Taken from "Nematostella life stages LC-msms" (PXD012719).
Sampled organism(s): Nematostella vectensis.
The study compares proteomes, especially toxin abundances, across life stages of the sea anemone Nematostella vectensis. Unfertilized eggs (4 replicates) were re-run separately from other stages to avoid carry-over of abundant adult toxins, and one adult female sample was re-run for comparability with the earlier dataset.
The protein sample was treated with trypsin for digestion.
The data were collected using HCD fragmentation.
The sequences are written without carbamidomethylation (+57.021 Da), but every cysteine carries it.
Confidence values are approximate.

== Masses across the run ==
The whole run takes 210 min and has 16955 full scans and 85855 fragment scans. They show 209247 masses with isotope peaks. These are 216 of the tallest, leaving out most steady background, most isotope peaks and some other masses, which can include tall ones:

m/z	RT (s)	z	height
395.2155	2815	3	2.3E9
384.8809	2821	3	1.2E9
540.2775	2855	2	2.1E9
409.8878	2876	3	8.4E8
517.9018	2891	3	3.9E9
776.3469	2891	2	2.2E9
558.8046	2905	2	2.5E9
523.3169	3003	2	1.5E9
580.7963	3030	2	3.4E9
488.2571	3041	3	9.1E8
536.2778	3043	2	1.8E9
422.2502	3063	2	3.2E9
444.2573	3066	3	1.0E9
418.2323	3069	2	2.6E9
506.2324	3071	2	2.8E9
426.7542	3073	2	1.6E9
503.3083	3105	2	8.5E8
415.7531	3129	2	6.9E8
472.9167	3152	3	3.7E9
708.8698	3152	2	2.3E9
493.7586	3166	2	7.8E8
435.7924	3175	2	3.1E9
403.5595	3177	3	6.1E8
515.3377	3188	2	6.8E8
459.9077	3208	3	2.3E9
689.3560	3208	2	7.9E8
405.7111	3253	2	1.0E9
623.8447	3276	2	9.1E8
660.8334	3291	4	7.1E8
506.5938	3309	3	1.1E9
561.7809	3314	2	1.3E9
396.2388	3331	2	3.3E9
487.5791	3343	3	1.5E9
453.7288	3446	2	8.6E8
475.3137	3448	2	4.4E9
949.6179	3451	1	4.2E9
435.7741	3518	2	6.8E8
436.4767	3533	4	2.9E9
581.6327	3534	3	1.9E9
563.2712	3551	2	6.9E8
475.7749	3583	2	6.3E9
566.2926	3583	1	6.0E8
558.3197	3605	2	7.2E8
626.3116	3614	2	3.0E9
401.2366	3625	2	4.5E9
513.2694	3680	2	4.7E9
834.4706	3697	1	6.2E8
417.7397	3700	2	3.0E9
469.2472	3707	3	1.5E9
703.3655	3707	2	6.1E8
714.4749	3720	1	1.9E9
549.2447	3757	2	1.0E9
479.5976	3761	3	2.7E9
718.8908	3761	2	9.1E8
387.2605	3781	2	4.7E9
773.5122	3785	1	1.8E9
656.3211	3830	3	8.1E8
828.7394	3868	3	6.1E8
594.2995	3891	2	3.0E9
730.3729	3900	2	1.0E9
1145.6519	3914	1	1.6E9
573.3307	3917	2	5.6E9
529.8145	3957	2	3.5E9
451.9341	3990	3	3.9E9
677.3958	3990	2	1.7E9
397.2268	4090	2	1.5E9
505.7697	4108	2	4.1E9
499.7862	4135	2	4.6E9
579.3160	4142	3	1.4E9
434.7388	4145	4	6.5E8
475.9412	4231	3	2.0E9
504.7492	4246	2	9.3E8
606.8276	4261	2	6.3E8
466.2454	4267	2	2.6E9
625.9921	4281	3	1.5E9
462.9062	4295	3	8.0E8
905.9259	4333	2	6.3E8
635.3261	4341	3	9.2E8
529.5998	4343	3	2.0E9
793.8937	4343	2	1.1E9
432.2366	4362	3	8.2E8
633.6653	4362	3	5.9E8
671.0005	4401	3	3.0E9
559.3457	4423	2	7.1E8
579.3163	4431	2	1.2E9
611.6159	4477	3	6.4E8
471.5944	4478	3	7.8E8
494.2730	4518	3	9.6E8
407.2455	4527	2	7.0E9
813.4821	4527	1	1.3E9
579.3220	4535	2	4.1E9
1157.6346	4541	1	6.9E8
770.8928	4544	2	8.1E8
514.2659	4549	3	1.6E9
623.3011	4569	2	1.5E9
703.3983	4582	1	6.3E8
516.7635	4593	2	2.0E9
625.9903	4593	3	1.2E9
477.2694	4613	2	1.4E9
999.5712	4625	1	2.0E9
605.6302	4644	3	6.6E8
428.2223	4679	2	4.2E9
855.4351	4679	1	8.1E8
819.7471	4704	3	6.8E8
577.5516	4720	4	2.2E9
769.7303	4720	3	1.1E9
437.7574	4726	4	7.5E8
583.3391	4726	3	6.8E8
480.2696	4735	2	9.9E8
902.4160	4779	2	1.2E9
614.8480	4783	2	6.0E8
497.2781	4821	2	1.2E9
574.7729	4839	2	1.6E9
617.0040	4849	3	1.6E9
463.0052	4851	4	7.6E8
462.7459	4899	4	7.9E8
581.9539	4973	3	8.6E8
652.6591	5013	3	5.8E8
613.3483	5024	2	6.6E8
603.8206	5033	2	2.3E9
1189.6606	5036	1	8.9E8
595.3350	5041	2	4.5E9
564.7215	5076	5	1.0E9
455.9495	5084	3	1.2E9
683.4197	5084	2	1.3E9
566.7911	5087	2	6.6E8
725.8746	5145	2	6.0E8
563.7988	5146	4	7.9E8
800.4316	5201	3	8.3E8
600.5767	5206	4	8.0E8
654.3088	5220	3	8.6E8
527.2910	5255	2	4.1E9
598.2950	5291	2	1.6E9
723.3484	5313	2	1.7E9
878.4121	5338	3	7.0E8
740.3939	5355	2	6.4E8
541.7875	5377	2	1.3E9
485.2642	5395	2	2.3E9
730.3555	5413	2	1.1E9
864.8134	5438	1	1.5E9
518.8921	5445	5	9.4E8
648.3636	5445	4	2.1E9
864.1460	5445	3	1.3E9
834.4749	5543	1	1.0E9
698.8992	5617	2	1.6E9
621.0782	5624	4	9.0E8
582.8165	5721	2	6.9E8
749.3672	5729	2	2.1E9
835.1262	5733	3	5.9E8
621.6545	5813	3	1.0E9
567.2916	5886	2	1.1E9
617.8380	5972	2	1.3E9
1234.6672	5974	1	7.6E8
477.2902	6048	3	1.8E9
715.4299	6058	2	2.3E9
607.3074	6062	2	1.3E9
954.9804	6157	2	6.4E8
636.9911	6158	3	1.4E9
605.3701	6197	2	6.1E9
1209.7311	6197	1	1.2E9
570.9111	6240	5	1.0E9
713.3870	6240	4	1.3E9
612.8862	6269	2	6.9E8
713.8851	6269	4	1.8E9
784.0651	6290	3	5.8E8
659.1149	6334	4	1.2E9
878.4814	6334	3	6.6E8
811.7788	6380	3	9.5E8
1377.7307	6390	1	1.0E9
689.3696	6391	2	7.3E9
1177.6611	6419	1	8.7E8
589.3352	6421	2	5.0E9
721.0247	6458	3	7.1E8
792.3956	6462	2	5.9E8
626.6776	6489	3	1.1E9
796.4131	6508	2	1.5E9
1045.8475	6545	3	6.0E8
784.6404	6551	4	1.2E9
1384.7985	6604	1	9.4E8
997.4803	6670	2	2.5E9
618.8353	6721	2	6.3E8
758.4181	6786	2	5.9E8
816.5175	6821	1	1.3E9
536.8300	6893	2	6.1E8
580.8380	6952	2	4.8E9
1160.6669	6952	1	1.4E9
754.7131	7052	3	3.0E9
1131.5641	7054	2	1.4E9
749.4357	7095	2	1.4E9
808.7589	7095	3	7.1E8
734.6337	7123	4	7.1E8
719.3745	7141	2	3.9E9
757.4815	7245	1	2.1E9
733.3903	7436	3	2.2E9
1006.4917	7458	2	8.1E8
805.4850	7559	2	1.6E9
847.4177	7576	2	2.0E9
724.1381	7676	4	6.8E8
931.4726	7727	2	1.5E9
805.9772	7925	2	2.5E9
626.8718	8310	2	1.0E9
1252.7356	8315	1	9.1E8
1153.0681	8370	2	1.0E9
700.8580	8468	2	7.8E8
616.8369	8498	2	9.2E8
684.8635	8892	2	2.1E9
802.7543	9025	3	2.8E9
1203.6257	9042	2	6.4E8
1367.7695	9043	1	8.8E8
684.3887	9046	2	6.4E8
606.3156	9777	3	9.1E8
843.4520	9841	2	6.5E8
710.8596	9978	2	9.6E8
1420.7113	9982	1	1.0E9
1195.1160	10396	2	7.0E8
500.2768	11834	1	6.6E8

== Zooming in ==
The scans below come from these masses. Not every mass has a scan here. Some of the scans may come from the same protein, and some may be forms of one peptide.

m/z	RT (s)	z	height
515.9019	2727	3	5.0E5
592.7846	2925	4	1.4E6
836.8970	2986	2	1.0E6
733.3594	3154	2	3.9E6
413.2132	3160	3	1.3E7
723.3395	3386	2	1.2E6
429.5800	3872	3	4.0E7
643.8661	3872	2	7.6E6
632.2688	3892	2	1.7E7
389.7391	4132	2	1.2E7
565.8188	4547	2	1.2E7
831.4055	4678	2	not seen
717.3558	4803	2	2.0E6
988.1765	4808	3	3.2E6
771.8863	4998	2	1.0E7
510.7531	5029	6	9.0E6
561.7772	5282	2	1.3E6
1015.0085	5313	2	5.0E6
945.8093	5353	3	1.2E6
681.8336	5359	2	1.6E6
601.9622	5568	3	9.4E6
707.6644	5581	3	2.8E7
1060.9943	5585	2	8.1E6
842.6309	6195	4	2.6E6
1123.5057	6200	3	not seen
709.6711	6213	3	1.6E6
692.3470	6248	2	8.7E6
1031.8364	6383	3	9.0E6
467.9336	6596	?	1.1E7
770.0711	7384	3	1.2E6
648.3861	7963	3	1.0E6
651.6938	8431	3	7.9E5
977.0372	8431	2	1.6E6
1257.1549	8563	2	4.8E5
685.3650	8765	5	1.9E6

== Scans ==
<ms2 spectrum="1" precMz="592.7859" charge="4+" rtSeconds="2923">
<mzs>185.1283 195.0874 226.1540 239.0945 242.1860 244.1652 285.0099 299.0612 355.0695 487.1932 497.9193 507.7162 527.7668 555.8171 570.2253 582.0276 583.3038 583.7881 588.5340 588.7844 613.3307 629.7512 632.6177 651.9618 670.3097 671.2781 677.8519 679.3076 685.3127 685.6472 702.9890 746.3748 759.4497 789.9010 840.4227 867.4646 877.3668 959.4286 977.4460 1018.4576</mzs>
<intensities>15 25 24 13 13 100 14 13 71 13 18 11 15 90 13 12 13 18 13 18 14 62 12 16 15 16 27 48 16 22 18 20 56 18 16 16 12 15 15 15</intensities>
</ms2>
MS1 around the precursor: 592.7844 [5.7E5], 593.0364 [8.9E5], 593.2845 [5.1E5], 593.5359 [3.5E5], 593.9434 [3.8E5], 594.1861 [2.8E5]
Peptide: HGEYTTTSHEDIRAPAEGTAPK
Probability: 0.99
From: C2H2-type domain-containing protein (NEMVEDRAFT_v1g201344, A7RS72)
Peak assignments:
y2 244.17
y11^2 555.82
y12^2 613.33
y13^2 677.85
y14^2 746.37
y14^3 497.92
y15^2 789.90
y16^2 840.42
b2 195.09
b4 487.19
b8 877.37
b9^2 507.72
b11^2 629.75
b17^3 632.62
b19^3 685.31
y2-18 226.15
b5-18 570.23
b6-18 671.28
b19-18^2 1018.46
parent-17^4 588.53
parent-17^4 13C 588.78
b19^3 13C 685.65

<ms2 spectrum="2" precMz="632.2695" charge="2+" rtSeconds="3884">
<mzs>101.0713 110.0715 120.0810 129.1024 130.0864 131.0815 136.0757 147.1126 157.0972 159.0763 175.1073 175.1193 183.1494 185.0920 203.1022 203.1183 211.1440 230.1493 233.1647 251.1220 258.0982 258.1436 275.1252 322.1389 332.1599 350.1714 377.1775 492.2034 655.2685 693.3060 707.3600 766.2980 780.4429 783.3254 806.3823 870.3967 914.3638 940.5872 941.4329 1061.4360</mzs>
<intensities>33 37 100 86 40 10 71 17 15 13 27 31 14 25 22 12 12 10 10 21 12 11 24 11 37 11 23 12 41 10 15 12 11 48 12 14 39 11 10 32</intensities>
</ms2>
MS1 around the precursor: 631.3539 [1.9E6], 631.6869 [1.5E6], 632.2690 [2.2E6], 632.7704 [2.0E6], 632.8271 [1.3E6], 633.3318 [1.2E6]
Peptide: TTFMQYDSDR
Probability: 0.99
From: EF-hand domain-containing protein (NEMVEDRAFT_v1g81972, A7RI54)
Peak assignments:
y1 175.12
y3 377.18
y4 492.20
y5 655.27
y6 783.33
y7 914.36
y8 1061.44
b2 203.10
b3 350.17
y6-17 766.30
b2-18 185.09
b3-18 332.16
a2 175.11
immonium Q 101.07
immonium F 120.08
immonium Y 136.08

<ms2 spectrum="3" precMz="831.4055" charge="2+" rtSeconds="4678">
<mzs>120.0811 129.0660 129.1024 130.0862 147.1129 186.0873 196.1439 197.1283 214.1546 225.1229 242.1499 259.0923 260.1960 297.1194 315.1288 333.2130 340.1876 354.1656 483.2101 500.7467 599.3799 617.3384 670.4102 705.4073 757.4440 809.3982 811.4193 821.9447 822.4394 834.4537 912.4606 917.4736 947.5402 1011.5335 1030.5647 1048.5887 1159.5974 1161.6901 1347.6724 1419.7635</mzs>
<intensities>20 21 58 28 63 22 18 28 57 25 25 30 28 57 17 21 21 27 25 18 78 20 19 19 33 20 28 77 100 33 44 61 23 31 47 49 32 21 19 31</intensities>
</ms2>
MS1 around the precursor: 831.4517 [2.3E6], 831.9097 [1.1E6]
Peptide: EGQSTELCSAPLEIK
Probability: 0.99
From: C2H2-type domain-containing protein (NEMVEDRAFT_v1g201344, A7RS72)
Peak assignments:
y1 147.11
y2 260.20
y5 599.38
y6 670.41
y7 757.44
y8 917.47
y9 1030.56
y10 1159.60
y12 1347.67
b3 315.13
y1-18 129.10
y1-17 130.09
b3-18 297.12
internal-PLE 340.19

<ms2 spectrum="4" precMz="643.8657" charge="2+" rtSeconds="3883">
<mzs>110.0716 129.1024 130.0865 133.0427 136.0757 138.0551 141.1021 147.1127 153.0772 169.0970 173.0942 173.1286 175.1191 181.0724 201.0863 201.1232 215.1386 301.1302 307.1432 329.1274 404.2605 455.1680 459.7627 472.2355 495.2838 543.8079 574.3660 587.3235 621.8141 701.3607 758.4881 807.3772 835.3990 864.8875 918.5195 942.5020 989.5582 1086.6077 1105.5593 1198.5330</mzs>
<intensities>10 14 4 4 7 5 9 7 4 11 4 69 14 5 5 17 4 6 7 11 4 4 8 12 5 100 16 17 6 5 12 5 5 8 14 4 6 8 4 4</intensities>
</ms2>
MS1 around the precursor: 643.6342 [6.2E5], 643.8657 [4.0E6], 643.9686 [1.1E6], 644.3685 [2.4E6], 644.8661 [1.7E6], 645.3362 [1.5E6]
Peptide: LSPACLAGITKR
Probability: 0.99
From: EF-hand domain-containing protein (NEMVEDRAFT_v1g81972, A7RI54)
Peak assignments:
y1 175.12
y3 404.26
y5 574.37
y7 758.49
y8 918.52
y8^2 459.76
y9 989.56
y9^2 495.28
y10 1086.61
y10^2 543.81
y11^2 587.32
b2 201.12
a2 173.13
internal-PA-28 141.10
internal-PA 169.10
internal-IT 215.14
internal-PAC 329.13
immonium C(cam) 133.04

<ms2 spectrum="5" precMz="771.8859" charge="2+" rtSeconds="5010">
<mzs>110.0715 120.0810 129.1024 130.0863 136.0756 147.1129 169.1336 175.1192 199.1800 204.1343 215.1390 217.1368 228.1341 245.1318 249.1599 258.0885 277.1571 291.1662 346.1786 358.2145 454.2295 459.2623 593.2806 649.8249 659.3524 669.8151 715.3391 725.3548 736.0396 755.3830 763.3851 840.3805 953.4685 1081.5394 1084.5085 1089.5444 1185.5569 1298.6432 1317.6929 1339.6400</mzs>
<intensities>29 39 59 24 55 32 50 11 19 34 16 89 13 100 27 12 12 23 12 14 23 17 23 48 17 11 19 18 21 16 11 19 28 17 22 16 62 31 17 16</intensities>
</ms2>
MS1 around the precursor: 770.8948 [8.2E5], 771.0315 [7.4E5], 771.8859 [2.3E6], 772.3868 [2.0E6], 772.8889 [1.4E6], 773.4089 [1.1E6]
Peptide: LMITMLDRDYSGK
Probability: 0.99
From: EF-hand domain-containing protein (NEMVEDRAFT_v1g81972, A7RI54)
Peak assignments:
y1 147.11
y2 204.13
y3 291.17
y4 454.23
y6 725.35
y7 840.38
y8 953.47
y9 1084.51
y10 1185.56
y10^2 593.28
y11 1298.64
y11^2 649.82
y12^2 715.34
b2 245.13
b3 358.21
b4 459.26
b9 1089.54
b11 1339.64
y1-18 129.10
y1-17 130.09
a2 217.14
internal-IT 215.14
internal-MIT 346.18
immonium Y 136.08

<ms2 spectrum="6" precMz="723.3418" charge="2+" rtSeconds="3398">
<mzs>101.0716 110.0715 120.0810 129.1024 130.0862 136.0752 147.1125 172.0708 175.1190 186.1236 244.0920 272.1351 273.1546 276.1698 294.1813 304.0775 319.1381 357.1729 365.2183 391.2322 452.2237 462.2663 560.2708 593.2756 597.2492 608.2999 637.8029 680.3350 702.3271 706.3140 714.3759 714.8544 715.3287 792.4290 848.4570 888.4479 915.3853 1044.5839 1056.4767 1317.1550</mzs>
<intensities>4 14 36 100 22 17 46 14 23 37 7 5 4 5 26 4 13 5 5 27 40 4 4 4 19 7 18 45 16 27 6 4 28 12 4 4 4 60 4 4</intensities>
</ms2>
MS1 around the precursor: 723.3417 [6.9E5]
Peptide: no reliable match

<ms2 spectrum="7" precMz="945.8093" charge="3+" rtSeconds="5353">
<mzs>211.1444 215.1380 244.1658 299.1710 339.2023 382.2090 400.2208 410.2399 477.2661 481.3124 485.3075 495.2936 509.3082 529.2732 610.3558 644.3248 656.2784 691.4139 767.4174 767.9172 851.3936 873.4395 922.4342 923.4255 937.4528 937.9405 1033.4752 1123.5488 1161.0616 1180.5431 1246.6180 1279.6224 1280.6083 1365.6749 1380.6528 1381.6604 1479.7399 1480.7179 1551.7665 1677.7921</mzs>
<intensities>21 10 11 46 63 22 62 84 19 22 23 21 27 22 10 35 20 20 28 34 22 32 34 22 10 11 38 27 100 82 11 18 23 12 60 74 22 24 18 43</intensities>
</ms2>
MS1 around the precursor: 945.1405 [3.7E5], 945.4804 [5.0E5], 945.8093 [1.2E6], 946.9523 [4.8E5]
Peptide: TIQGIPSETTKPESLSEIAMQDTQTK picked at isotope +2
Probability: 0.90
From: C2H2-type domain-containing protein (NEMVEDRAFT_v1g201344, A7RS72)
Peak assignments:
y4 477.27
y7 851.39
y8 922.43
y15 1677.79
y21^2 1161.06
b2 215.14
b4 400.22
b6 610.36
b4-18 382.21
b5-18 495.29
b13-17 1365.67
internal-IQG 299.17
internal-PSETTK 644.32

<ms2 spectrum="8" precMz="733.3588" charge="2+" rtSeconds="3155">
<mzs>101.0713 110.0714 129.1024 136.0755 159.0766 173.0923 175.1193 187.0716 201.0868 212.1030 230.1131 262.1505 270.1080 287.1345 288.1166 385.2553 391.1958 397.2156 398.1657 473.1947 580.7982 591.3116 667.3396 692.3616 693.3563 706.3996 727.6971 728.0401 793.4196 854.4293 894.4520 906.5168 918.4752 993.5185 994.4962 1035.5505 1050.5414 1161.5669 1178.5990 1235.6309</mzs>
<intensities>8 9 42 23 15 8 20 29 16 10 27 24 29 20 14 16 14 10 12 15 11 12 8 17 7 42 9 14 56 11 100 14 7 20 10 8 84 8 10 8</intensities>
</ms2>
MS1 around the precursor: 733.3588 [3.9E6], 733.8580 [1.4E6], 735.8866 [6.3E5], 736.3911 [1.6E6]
Peptide: DATQGVTTTTVESR
Probability: 0.99
From: C2H2-type domain-containing protein (NEMVEDRAFT_v1g201344, A7RS72)
Peak assignments:
y1 175.12
y2 262.15
y3 391.20
y5 591.31
y6 692.36
y8 894.45
y9 993.52
y10 1050.54
y11 1178.60
b2 187.07
b3 288.12
b5 473.19
y11-17 1161.57
y11-18^2 580.80
y13-17^2 667.34
b3-18 270.11
b4-18 398.17
a2 159.08
internal-AT 173.09
internal-TQ-18 212.10
internal-TQ 230.11
internal-TQG 287.13
immonium Q 101.07
Probably co-isolated: EAYKDASAKAEELSPSHPIR, 3+, precursor 733.71. Ions: b2 201.09, y3 385.26, y6 706.40, y8 906.52, y9 1035.55, y11 1235.63

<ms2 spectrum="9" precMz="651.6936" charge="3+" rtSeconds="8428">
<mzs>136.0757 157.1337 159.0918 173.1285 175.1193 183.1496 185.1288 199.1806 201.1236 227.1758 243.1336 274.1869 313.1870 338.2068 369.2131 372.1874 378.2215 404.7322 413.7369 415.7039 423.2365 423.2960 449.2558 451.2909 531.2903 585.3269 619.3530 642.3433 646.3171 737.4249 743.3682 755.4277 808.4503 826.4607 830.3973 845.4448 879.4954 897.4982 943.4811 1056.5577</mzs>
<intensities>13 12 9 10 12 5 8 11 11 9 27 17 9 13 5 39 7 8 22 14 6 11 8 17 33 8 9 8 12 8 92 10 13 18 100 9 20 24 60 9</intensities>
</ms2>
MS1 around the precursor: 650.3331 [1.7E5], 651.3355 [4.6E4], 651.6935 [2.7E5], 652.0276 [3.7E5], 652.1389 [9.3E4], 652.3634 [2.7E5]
Peptide: QALIESLAAILSPDQEVR
Probability: 0.99
From: Importin N-terminal domain-containing protein (NEMVEDRAFT_v1g143011, A7T2E1)
Peak assignments:
y1 175.12
y2 274.19
y4 531.29
y5 646.32
y6 743.37
y6^2 372.19
y7 830.40
y7^2 415.70
y8 943.48
y9 1056.56
y16^3 585.33
b3 313.19
b6 642.34
b7 755.43
b8 826.46
b9 897.50
b7-18 737.42
b8-18 808.45
b9-18 879.50
internal-AL-28 157.13
internal-SL-28 173.13
internal-AL 185.13
internal-LI-28 199.18
internal-SL 201.12
internal-LI 227.18
internal-IE 243.13

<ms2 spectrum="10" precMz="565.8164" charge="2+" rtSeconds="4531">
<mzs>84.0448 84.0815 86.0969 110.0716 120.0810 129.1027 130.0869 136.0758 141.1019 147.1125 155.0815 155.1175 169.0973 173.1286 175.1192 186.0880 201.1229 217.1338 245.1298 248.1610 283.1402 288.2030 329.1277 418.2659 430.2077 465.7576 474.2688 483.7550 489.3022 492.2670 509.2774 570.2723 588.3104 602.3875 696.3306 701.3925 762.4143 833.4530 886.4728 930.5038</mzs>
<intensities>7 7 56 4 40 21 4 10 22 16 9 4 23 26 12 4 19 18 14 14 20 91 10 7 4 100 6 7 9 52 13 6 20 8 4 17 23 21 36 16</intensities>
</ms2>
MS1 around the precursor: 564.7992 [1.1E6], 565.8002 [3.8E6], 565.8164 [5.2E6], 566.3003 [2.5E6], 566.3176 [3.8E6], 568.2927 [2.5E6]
Relative to scan 4, the neutral mass is about 156.10 Da lighter. Recurring here: that scan's b2. Moved by the same mass: that scan's y3 to 248.16 (y2 here), y5 to 418.27 (y4 here), y7 to 602.39 (y6 here), y8 to 762.41 (y7 here), y9 to 833.45 (y8 here).
Peptide: LSPACLAGITK
Probability: 0.99
From: EF-hand domain-containing protein (NEMVEDRAFT_v1g81972, A7RI54)
Peak assignments:
y1 147.11
y2 248.16
y4 418.27
y5 489.30
y6 602.39
y7 762.41
y8 833.45
y9 930.50
y9^2 465.76
y10^2 509.28
b2 201.12
y1-18 129.10
y1-17 130.09
a2 173.13
internal-PA-28 141.10
internal-PA 169.10
internal-PAC 329.13
internal-PACLAG 570.27
immonium K-17 84.08
immonium L/I 86.10

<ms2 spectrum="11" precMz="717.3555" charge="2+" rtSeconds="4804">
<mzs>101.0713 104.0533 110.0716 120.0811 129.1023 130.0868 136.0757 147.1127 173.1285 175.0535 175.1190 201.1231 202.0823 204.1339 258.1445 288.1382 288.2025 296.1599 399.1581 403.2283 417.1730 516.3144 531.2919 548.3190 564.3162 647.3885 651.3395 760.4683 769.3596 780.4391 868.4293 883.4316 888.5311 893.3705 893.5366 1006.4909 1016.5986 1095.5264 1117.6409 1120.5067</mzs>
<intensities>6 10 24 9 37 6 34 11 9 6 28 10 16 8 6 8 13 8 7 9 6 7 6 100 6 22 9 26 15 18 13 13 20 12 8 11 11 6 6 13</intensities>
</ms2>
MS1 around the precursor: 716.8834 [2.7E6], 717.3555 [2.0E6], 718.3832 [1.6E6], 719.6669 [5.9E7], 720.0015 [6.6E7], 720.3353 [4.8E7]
Peptide: MPACNVMILGAQK picked at isotope +1
Probability: 0.80
From: U4/U6 small nuclear ribonucleoprotein Prp31 (NEMVEDRAFT_v1g193135, A7SSP9), if the peptide is right
Peak assignments:
y1 147.11
y4 403.23
y5 516.31
y12^2 651.34
y1-18 129.10
y1-17 130.09
y2-17 258.14
immonium Q 101.07
immonium M 104.05

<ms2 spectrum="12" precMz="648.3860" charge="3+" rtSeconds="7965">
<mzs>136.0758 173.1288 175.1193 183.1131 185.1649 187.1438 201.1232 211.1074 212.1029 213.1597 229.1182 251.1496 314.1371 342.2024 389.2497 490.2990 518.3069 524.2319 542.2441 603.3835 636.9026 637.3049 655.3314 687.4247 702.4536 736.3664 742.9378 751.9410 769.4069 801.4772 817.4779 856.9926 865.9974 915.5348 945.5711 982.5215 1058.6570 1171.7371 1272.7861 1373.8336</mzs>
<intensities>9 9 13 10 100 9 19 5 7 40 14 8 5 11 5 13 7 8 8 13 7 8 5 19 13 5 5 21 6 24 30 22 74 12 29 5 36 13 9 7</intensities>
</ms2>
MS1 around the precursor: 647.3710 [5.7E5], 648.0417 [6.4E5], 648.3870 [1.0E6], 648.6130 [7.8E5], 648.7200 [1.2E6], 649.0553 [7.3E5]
Peptide: LVEVETTILKDVITTLR
Probability: 0.99
From: C2H2-type domain-containing protein (NEMVEDRAFT_v1g201344, A7RS72)
Peak assignments:
y1 175.12
y3 389.25
y4 490.30
y5 603.38
y6 702.45
y7 817.48
y8 945.57
y9 1058.66
y10 1171.74
y11 1272.79
y11^2 636.90
y12 1373.83
y12^2 687.42
y13^2 751.94
y14^2 801.48
y15^2 866.00
y16^2 915.53
b2 213.16
b3 342.20
y13-18^2 742.94
y15-18^2 856.99
a2 185.16
internal-VE-28 201.12
internal-VE-18 211.11
internal-VE 229.12

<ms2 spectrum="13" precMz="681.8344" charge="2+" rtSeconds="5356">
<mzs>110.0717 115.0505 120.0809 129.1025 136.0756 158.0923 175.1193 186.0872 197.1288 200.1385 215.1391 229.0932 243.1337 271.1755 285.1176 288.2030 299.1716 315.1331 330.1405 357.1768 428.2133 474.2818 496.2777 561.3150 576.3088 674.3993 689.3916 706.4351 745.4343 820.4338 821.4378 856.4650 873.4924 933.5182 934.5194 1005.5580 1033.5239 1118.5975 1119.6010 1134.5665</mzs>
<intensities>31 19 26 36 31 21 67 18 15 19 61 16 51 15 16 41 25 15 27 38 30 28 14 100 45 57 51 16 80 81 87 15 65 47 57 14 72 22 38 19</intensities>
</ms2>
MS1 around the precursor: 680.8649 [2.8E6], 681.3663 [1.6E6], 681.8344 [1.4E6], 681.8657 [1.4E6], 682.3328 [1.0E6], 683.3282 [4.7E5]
Peptide: GGNTCQALSWLR
Probability: 0.99
From: Peptidase C1A papain C-terminal domain-containing protein (NEMVEDRAFT_v1g125012, A7SNM3)
Peak assignments:
y1 175.12
y2 288.20
y3 474.28
y4 561.32
y5 674.40
y6 745.43
y7 873.49
y8 1033.52
y9 1134.57
b2 115.05
b3 229.09
b4 330.14
y1-17 158.09
y2-17 271.18
y7-17 856.47

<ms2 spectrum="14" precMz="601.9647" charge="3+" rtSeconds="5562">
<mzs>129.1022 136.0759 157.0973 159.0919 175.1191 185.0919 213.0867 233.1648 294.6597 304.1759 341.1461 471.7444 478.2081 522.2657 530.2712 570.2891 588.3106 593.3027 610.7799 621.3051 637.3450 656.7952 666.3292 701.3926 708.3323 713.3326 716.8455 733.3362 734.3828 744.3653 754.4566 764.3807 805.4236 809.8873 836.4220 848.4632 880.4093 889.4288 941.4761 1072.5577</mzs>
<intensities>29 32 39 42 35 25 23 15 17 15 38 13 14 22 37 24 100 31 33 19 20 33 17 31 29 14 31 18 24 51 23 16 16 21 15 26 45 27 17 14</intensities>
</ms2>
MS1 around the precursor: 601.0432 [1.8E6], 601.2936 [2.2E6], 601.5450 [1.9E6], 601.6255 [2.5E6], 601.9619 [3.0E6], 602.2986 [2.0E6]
Peptide: SPWTCVSHFLPTSQR picked at isotope +1
Probability: 0.90
From: ethanolamine-phosphate cytidylyltransferase (NEMVEDRAFT_v1g175500, A7SY83)
Peak assignments:
y1 175.12
y5 588.31
y5^2 294.66
y6 701.39
y7 848.46
y9 1072.56
y11^2 666.33
y13^2 809.89
b2 185.09
b8^2 478.21
a2 157.10
immonium W 159.09

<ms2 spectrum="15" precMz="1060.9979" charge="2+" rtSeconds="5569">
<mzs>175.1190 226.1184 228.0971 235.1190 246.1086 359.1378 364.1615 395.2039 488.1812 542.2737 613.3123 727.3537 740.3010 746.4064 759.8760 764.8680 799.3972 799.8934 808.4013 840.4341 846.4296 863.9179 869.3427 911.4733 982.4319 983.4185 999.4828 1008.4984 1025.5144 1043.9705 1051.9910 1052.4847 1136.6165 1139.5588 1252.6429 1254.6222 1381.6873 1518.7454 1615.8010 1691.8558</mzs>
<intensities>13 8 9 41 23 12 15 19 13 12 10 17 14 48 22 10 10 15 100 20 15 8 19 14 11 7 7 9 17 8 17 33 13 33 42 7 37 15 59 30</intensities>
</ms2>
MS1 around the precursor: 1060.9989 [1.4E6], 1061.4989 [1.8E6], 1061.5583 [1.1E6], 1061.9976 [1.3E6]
Peptide: SGTMEPHELNNALNAFGYR
Probability: 0.99
From: EF-hand domain-containing protein (NEMVEDRAFT_v1g81972, A7RI54)
Peak assignments:
y1 175.12
y3 395.20
y4 542.27
y5 613.31
y6 727.35
y7 840.43
y8 911.47
y9 1025.51
y10 1139.56
y11 1252.64
y12 1381.69
y13 1518.75
y13^2 759.88
y14 1615.80
y14^2 808.40
b3 246.11
b7 740.30
b8 869.34
b9 982.43
y9-17 1008.50
y14-18^2 799.40
y14-17^2 799.89
y15-18^2 863.92
b3-18 228.10
b4-18 359.14
b5-18 488.18
parent-18^2 1051.99
parent-17^2 1052.48
internal-PH 235.12
internal-EPH 364.16

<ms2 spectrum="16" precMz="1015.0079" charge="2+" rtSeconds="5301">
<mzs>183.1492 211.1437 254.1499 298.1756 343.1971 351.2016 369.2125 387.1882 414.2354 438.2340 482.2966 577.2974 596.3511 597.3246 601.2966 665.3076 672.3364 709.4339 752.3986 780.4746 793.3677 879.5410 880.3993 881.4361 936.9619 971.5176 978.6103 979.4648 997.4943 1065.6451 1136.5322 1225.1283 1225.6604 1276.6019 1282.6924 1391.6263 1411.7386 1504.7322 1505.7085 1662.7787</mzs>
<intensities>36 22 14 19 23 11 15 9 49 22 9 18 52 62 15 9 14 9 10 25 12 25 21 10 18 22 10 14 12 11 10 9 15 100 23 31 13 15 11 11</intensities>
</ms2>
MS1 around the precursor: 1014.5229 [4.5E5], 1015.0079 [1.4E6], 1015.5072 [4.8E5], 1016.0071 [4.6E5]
Peptide: GVPISALDPAEVSGASSDASAK
Probability: 0.90
From: ethanolamine-phosphate cytidylyltransferase (NEMVEDRAFT_v1g175500, A7SY83)
Peak assignments:
y7 665.31
y9 793.37
y10 880.40
y11 979.46
y14 1276.60
y15 1391.63
y18 1662.78
y20^2 936.96
b3 254.15
internal-PIS 298.18
internal-PISA 369.21
internal-SALD 387.19
internal-PISAL 482.30
internal-PISALD 597.32

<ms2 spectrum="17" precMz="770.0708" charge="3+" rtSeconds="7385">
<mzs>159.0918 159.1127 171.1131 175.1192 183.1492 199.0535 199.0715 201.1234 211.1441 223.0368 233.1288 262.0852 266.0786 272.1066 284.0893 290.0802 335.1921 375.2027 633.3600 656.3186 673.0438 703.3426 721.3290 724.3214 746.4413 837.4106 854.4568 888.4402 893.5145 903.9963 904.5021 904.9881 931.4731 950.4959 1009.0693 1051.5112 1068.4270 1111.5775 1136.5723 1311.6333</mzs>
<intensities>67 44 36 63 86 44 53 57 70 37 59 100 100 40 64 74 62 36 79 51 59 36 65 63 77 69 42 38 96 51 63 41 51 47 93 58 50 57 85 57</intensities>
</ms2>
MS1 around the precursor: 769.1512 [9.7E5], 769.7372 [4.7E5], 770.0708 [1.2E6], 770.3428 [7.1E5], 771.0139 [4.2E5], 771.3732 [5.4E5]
Peptide: CEPIVQSVEFVDKIETLTAK picked at isotope +2
Probability: 0.60
From: Integrin beta (NEMVEDRAFT_v1g91193, A7RRW0), if the peptide is right
Peak assignments:
y15^2 854.46
y16^2 904.00
y18^2 1009.07
y18^3 673.04
b2 290.08
y2-17 201.12
a2 262.09
y16^2 13C 904.50

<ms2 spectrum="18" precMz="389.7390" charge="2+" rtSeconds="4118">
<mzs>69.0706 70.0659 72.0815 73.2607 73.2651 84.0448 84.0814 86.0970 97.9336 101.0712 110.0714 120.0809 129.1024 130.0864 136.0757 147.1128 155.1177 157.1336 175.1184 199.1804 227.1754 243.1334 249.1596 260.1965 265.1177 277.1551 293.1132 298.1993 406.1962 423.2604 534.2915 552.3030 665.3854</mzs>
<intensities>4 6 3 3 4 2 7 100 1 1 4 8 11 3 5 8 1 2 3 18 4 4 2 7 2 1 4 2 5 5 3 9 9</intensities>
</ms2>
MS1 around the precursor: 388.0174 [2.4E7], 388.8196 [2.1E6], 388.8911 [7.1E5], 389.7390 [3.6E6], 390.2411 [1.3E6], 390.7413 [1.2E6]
Peptide: no confident match

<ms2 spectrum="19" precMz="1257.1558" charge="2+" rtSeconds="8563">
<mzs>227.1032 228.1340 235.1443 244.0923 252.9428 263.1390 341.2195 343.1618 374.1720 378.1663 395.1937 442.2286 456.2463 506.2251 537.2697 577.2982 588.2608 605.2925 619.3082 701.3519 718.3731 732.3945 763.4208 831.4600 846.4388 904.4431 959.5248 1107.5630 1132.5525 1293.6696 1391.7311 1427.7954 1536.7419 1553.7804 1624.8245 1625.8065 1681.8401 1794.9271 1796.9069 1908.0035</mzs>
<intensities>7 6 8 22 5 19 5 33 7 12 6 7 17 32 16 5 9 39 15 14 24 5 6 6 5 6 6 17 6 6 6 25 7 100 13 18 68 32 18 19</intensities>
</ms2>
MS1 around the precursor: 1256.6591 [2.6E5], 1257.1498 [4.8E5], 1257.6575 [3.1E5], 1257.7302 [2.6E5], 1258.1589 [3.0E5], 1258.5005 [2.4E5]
Peptide: YVDQVIIGAPYSVSQELIDQFK picked at isotope +1
Probability: 0.99
From: ethanolamine-phosphate cytidylyltransferase (NEMVEDRAFT_v1g175500, A7SY83)
Peak assignments:
y4 537.27
y9 1107.56
y11 1293.67
y13 1553.78
y14 1624.82
y15 1681.84
y16 1794.93
y17 1908.00
b2 263.14
b3 378.17
b4 506.23
b5 605.29
b6 718.37
b7 831.46
b9 959.52
y13-17 1536.74
b5-17 588.26
b6-17 701.35
a2 235.14
a5 577.30
internal-QV 228.13
internal-DQ 244.09
internal-QVI 341.22
internal-VDQ 343.16
internal-VDQV 442.23
internal-DQVI 456.25

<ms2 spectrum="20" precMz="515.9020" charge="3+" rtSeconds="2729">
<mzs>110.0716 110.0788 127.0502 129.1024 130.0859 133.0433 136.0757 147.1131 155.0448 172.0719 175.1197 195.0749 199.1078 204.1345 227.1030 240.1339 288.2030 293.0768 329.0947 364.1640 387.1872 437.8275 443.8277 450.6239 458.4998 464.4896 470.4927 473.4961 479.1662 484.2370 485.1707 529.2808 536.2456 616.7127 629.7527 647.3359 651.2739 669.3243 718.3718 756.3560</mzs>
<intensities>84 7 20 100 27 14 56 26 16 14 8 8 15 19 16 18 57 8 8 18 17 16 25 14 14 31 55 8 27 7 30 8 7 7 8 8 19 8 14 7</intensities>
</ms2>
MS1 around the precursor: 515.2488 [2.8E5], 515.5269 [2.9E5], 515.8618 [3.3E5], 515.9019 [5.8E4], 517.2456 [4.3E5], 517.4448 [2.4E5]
Peptide: HGEYTTTSHEDIR
Probability: 0.90
From: C2H2-type domain-containing protein (NEMVEDRAFT_v1g201344, A7RS72)
Peak assignments:
y1 175.12
y2 288.20
y5 669.32
y6 756.36
b11^2 629.75
immonium H 110.07
immonium Y 136.08

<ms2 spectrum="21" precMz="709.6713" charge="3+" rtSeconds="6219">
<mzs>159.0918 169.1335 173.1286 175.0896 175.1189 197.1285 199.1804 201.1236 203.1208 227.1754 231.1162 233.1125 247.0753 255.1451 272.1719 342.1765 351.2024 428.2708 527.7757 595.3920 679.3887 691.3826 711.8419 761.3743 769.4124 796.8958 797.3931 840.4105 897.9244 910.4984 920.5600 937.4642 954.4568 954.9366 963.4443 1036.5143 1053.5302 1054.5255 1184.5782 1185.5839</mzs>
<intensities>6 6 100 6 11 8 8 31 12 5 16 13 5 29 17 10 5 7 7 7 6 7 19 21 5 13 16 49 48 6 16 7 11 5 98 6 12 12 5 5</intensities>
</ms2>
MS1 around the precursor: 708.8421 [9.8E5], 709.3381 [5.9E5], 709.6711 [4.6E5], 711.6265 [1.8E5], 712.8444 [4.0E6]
Peptide: SIMDSAVTQYMENVERPR picked at isotope +1
Probability: 0.99
From: C2H2-type domain-containing protein (NEMVEDRAFT_v1g201344, A7RS72)
Peak assignments:
y1 175.12
y2 272.17
y3 428.27
y11^2 711.84
y12^2 761.37
y13^2 796.90
y14^2 840.41
y15^2 897.92
y16^2 963.44
b2 201.12
y2-17 255.15
y16-17^2 954.94
a2 173.13
internal-MD 247.08
y13^2 13C 797.39

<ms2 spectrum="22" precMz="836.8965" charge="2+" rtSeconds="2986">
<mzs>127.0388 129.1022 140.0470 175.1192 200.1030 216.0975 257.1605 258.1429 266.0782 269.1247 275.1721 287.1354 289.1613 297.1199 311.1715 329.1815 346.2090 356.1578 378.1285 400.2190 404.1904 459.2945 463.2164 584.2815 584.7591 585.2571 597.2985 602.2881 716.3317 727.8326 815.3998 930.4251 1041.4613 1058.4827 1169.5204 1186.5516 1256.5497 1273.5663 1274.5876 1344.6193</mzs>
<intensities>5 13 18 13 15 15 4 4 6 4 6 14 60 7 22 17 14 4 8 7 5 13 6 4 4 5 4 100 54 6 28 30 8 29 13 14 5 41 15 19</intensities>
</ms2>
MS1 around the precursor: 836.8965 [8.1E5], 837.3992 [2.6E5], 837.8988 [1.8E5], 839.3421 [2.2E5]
Peptide: LSQASQQDVNPTDNR
Probability: 0.99
From: C2H2-type domain-containing protein (NEMVEDRAFT_v1g201344, A7RS72)
Peak assignments:
y1 175.12
y2 289.16
y3 404.19
y5 602.29
y6 716.33
y7 815.40
y8 930.43
y9 1058.48
y10 1186.55
y11 1273.57
y12 1344.62
b3 329.18
b4 400.22
y5-18 584.28
y5-17 585.26
y9-17 1041.46
y10-17 1169.52
y11-17 1256.55
y13-18^2 727.83
b3-18 311.17
b6-18 597.30
internal-QA 200.10
internal-SQ 216.10
internal-SQA-18 269.12
internal-SQA 287.14

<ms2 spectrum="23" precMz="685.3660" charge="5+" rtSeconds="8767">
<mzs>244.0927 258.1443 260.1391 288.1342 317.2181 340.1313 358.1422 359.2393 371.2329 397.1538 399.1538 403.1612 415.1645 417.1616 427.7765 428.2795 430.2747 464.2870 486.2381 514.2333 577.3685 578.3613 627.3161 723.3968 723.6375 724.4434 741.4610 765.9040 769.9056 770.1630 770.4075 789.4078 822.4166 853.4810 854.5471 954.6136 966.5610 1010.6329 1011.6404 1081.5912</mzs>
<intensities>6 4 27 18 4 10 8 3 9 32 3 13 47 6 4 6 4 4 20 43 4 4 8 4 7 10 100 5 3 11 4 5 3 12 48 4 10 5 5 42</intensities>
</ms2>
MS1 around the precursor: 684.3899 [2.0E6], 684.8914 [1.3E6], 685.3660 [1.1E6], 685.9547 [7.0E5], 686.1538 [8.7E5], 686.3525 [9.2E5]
Peptide: no confident match

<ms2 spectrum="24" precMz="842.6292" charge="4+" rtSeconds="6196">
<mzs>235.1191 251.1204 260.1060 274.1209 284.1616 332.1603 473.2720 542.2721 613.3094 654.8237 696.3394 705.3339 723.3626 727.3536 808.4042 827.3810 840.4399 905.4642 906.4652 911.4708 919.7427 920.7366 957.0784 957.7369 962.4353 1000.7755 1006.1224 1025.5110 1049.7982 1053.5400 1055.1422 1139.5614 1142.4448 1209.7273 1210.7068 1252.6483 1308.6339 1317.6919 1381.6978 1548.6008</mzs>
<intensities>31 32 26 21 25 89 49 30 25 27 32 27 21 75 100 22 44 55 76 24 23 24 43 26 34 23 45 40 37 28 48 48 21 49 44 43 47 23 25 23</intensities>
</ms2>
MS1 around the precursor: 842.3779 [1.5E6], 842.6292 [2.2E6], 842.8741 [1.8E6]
Peptide: TTFMQYDSDRSGTMEPHELNNALNAFGYR picked at isotope +2
Probability: 0.95
From: EF-hand domain-containing protein (NEMVEDRAFT_v1g81972, A7RI54)
Peak assignments:
y4 542.27
y5 613.31
y6 727.35
y7 840.44
y8 911.47
y9 1025.51
y10 1139.56
y11 1252.65
y12 1381.70
y14^2 808.40
y24^3 919.74
y25^3 962.44
y26^3 1006.12
y27^3 1055.14
b3-18 332.16
internal-PH 235.12
internal-MQ 260.11
internal-PHELNN 705.33

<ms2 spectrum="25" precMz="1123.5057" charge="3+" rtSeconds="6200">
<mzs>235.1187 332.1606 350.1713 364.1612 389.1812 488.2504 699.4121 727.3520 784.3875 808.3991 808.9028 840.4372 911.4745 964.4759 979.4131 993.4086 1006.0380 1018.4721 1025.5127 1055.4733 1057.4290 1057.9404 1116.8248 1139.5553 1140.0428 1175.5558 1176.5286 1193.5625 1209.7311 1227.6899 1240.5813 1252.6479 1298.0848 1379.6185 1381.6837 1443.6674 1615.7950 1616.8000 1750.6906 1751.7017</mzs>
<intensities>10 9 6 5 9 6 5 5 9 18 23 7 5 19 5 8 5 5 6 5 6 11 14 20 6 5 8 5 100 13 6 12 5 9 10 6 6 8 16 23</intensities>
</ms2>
Peptide: TTFMQYDSDRSGTMEPHELNNALNAFGYR picked at isotope +3
Probability: 0.90
From: EF-hand domain-containing protein (NEMVEDRAFT_v1g81972, A7RI54)
Peak assignments:
y6 727.35
y7 840.44
y8 911.47
y9 1025.51
y10 1139.56
y11 1252.65
y12 1381.68
y14 1615.80
y14^2 808.40
b3 350.17
b15 1750.69
b18^2 1057.43
b3-18 332.16
parent-17^3 1116.82
internal-EPH 364.16
y14^2 13C 808.90
y14 13C 1616.80
b15 13C 1751.70

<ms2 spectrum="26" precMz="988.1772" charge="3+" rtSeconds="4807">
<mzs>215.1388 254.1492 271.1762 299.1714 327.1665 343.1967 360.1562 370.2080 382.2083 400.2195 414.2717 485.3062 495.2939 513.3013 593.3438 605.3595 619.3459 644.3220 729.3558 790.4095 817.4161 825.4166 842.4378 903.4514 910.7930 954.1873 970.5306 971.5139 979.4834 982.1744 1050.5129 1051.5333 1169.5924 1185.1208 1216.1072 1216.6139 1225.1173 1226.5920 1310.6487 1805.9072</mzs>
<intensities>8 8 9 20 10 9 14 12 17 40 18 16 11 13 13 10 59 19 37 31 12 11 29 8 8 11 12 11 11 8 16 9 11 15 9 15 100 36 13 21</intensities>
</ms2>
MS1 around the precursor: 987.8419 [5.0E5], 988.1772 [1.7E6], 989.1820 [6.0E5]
Peptide: TIQGIPSETTKPESLSEIAMQDTQTKK picked at isotope +1
Probability: 0.90
From: C2H2-type domain-containing protein (NEMVEDRAFT_v1g201344, A7RS72)
Peak assignments:
y5 605.36
y8 979.48
y9 1050.51
y14^2 790.41
y16 1805.91
y16^2 903.45
y22^2 1225.12
b2 215.14
b3 343.20
b4 400.22
b5 513.30
y22-18^2 1216.11
y22-17^2 1216.61
b4-18 382.21
b5-18 495.29
a5 485.31
parent-17^3 982.17
internal-IQG 299.17
internal-PSETTK 644.32

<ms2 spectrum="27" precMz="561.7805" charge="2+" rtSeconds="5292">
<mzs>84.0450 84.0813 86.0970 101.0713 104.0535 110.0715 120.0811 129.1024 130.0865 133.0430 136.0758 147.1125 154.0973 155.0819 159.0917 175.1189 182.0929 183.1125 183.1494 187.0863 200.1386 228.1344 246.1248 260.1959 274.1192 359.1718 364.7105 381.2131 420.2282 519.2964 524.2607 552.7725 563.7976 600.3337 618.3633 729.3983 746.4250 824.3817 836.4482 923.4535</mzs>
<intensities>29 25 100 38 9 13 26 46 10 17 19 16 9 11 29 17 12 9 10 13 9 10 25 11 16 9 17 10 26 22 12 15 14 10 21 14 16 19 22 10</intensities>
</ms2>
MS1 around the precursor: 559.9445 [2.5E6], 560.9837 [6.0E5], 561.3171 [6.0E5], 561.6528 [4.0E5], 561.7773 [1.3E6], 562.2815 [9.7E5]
Peptide: QAVWNYWR
Probability: 0.99
From: C2H2-type domain-containing protein (NEMVEDRAFT_v1g201344, A7RS72)
Peak assignments:
y1 175.12
y3 524.26
y5 824.38
y6 923.45
b2-18 182.09
a1 101.07
parent-18^2 552.77
immonium Q-17 84.05
immonium Y 136.08
immonium W 159.09

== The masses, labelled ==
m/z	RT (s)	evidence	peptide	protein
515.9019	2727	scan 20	HGEYTTTSHEDIR	C2H2-type domain-containing protein (A7RS72)
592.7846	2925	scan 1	HGEYTTTSHEDIRAPAEGTAPK	C2H2-type domain-containing protein (A7RS72)
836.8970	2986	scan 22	LSQASQQDVNPTDNR	C2H2-type domain-containing protein (A7RS72)
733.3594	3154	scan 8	DATQGVTTTTVESR	C2H2-type domain-containing protein (A7RS72)
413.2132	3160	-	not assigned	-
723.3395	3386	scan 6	not assigned	-
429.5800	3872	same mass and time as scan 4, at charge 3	LSPACLAGITKR	EF-hand domain-containing protein (A7RI54)
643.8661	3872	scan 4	LSPACLAGITKR	EF-hand domain-containing protein (A7RI54)
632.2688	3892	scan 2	TTFMQYDSDR	EF-hand domain-containing protein (A7RI54)
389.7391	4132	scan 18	not assigned	-
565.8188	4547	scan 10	LSPACLAGITK	EF-hand domain-containing protein (A7RI54)
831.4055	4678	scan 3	EGQSTELCSAPLEIK	C2H2-type domain-containing protein (A7RS72)
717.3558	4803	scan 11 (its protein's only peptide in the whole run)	MPACNVMILGAQK picked at isotope +1 (uncertain)	U4/U6 small nuclear ribonucleoprotein Prp31 (A7SSP9), if the peptide is right (rests on one peptide)
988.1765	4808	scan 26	TIQGIPSETTKPESLSEIAMQDTQTKK picked at isotope +1	C2H2-type domain-containing protein (A7RS72)
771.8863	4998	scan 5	LMITMLDRDYSGK	EF-hand domain-containing protein (A7RI54)
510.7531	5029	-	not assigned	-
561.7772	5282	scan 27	QAVWNYWR	C2H2-type domain-containing protein (A7RS72)
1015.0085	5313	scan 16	GVPISALDPAEVSGASSDASAK	ethanolamine-phosphate cytidylyltransferase (A7SY83)
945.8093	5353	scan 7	TIQGIPSETTKPESLSEIAMQDTQTK picked at isotope +2	C2H2-type domain-containing protein (A7RS72)
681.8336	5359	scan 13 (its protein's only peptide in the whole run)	GGNTCQALSWLR	Peptidase C1A papain C-terminal domain-containing protein (A7SNM3) (rests on one peptide)
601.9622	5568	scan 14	SPWTCVSHFLPTSQR picked at isotope +1	ethanolamine-phosphate cytidylyltransferase (A7SY83)
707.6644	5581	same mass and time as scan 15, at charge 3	SGTMEPHELNNALNAFGYR	EF-hand domain-containing protein (A7RI54)
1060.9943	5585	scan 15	SGTMEPHELNNALNAFGYR	EF-hand domain-containing protein (A7RI54)
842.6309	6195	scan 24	TTFMQYDSDRSGTMEPHELNNALNAFGYR picked at isotope +2	EF-hand domain-containing protein (A7RI54)
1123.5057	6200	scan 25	TTFMQYDSDRSGTMEPHELNNALNAFGYR picked at isotope +3	EF-hand domain-containing protein (A7RI54)
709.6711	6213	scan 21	SIMDSAVTQYMENVERPR picked at isotope +1	C2H2-type domain-containing protein (A7RS72)
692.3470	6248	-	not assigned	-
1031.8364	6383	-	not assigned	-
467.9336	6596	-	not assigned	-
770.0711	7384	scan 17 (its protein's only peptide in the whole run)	CEPIVQSVEFVDKIETLTAK picked at isotope +2 (uncertain)	Integrin beta (A7RRW0), if the peptide is right (rests on one peptide)
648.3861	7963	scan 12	LVEVETTILKDVITTLR	C2H2-type domain-containing protein (A7RS72)
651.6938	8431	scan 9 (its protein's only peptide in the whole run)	QALIESLAAILSPDQEVR	Importin N-terminal domain-containing protein (A7T2E1) (rests on one peptide)
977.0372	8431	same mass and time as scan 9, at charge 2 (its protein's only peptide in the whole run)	QALIESLAAILSPDQEVR	Importin N-terminal domain-containing protein (A7T2E1) (rests on one peptide)
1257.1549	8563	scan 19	YVDQVIIGAPYSVSQELIDQFK picked at isotope +1	ethanolamine-phosphate cytidylyltransferase (A7SY83)
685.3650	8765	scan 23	not assigned	-

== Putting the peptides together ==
- Scans 1, 3, 7, 8, 12, 20, 21, 22, 26 and 27: 10 peptides of C2H2-type domain-containing protein (NEMVEDRAFT_v1g201344, A7RS72). These scans cover residues 70-86, 484-491, 663-676, 899-916, 1060-1074, 1104-1130, 1229-1243 and 1365-1386 of its 1498 residues.
- Scans 2, 4, 5, 10, 15, 24 and 25: 6 peptides of EF-hand domain-containing protein (NEMVEDRAFT_v1g81972, A7RI54). These scans cover residues 46-58 and 76-116 of its 161 residues.
- Scans 14, 16 and 19: 3 peptides of ethanolamine-phosphate cytidylyltransferase (NEMVEDRAFT_v1g175500, A7SY83). These scans cover residues 154-190 and 269-290 of its 373 residues.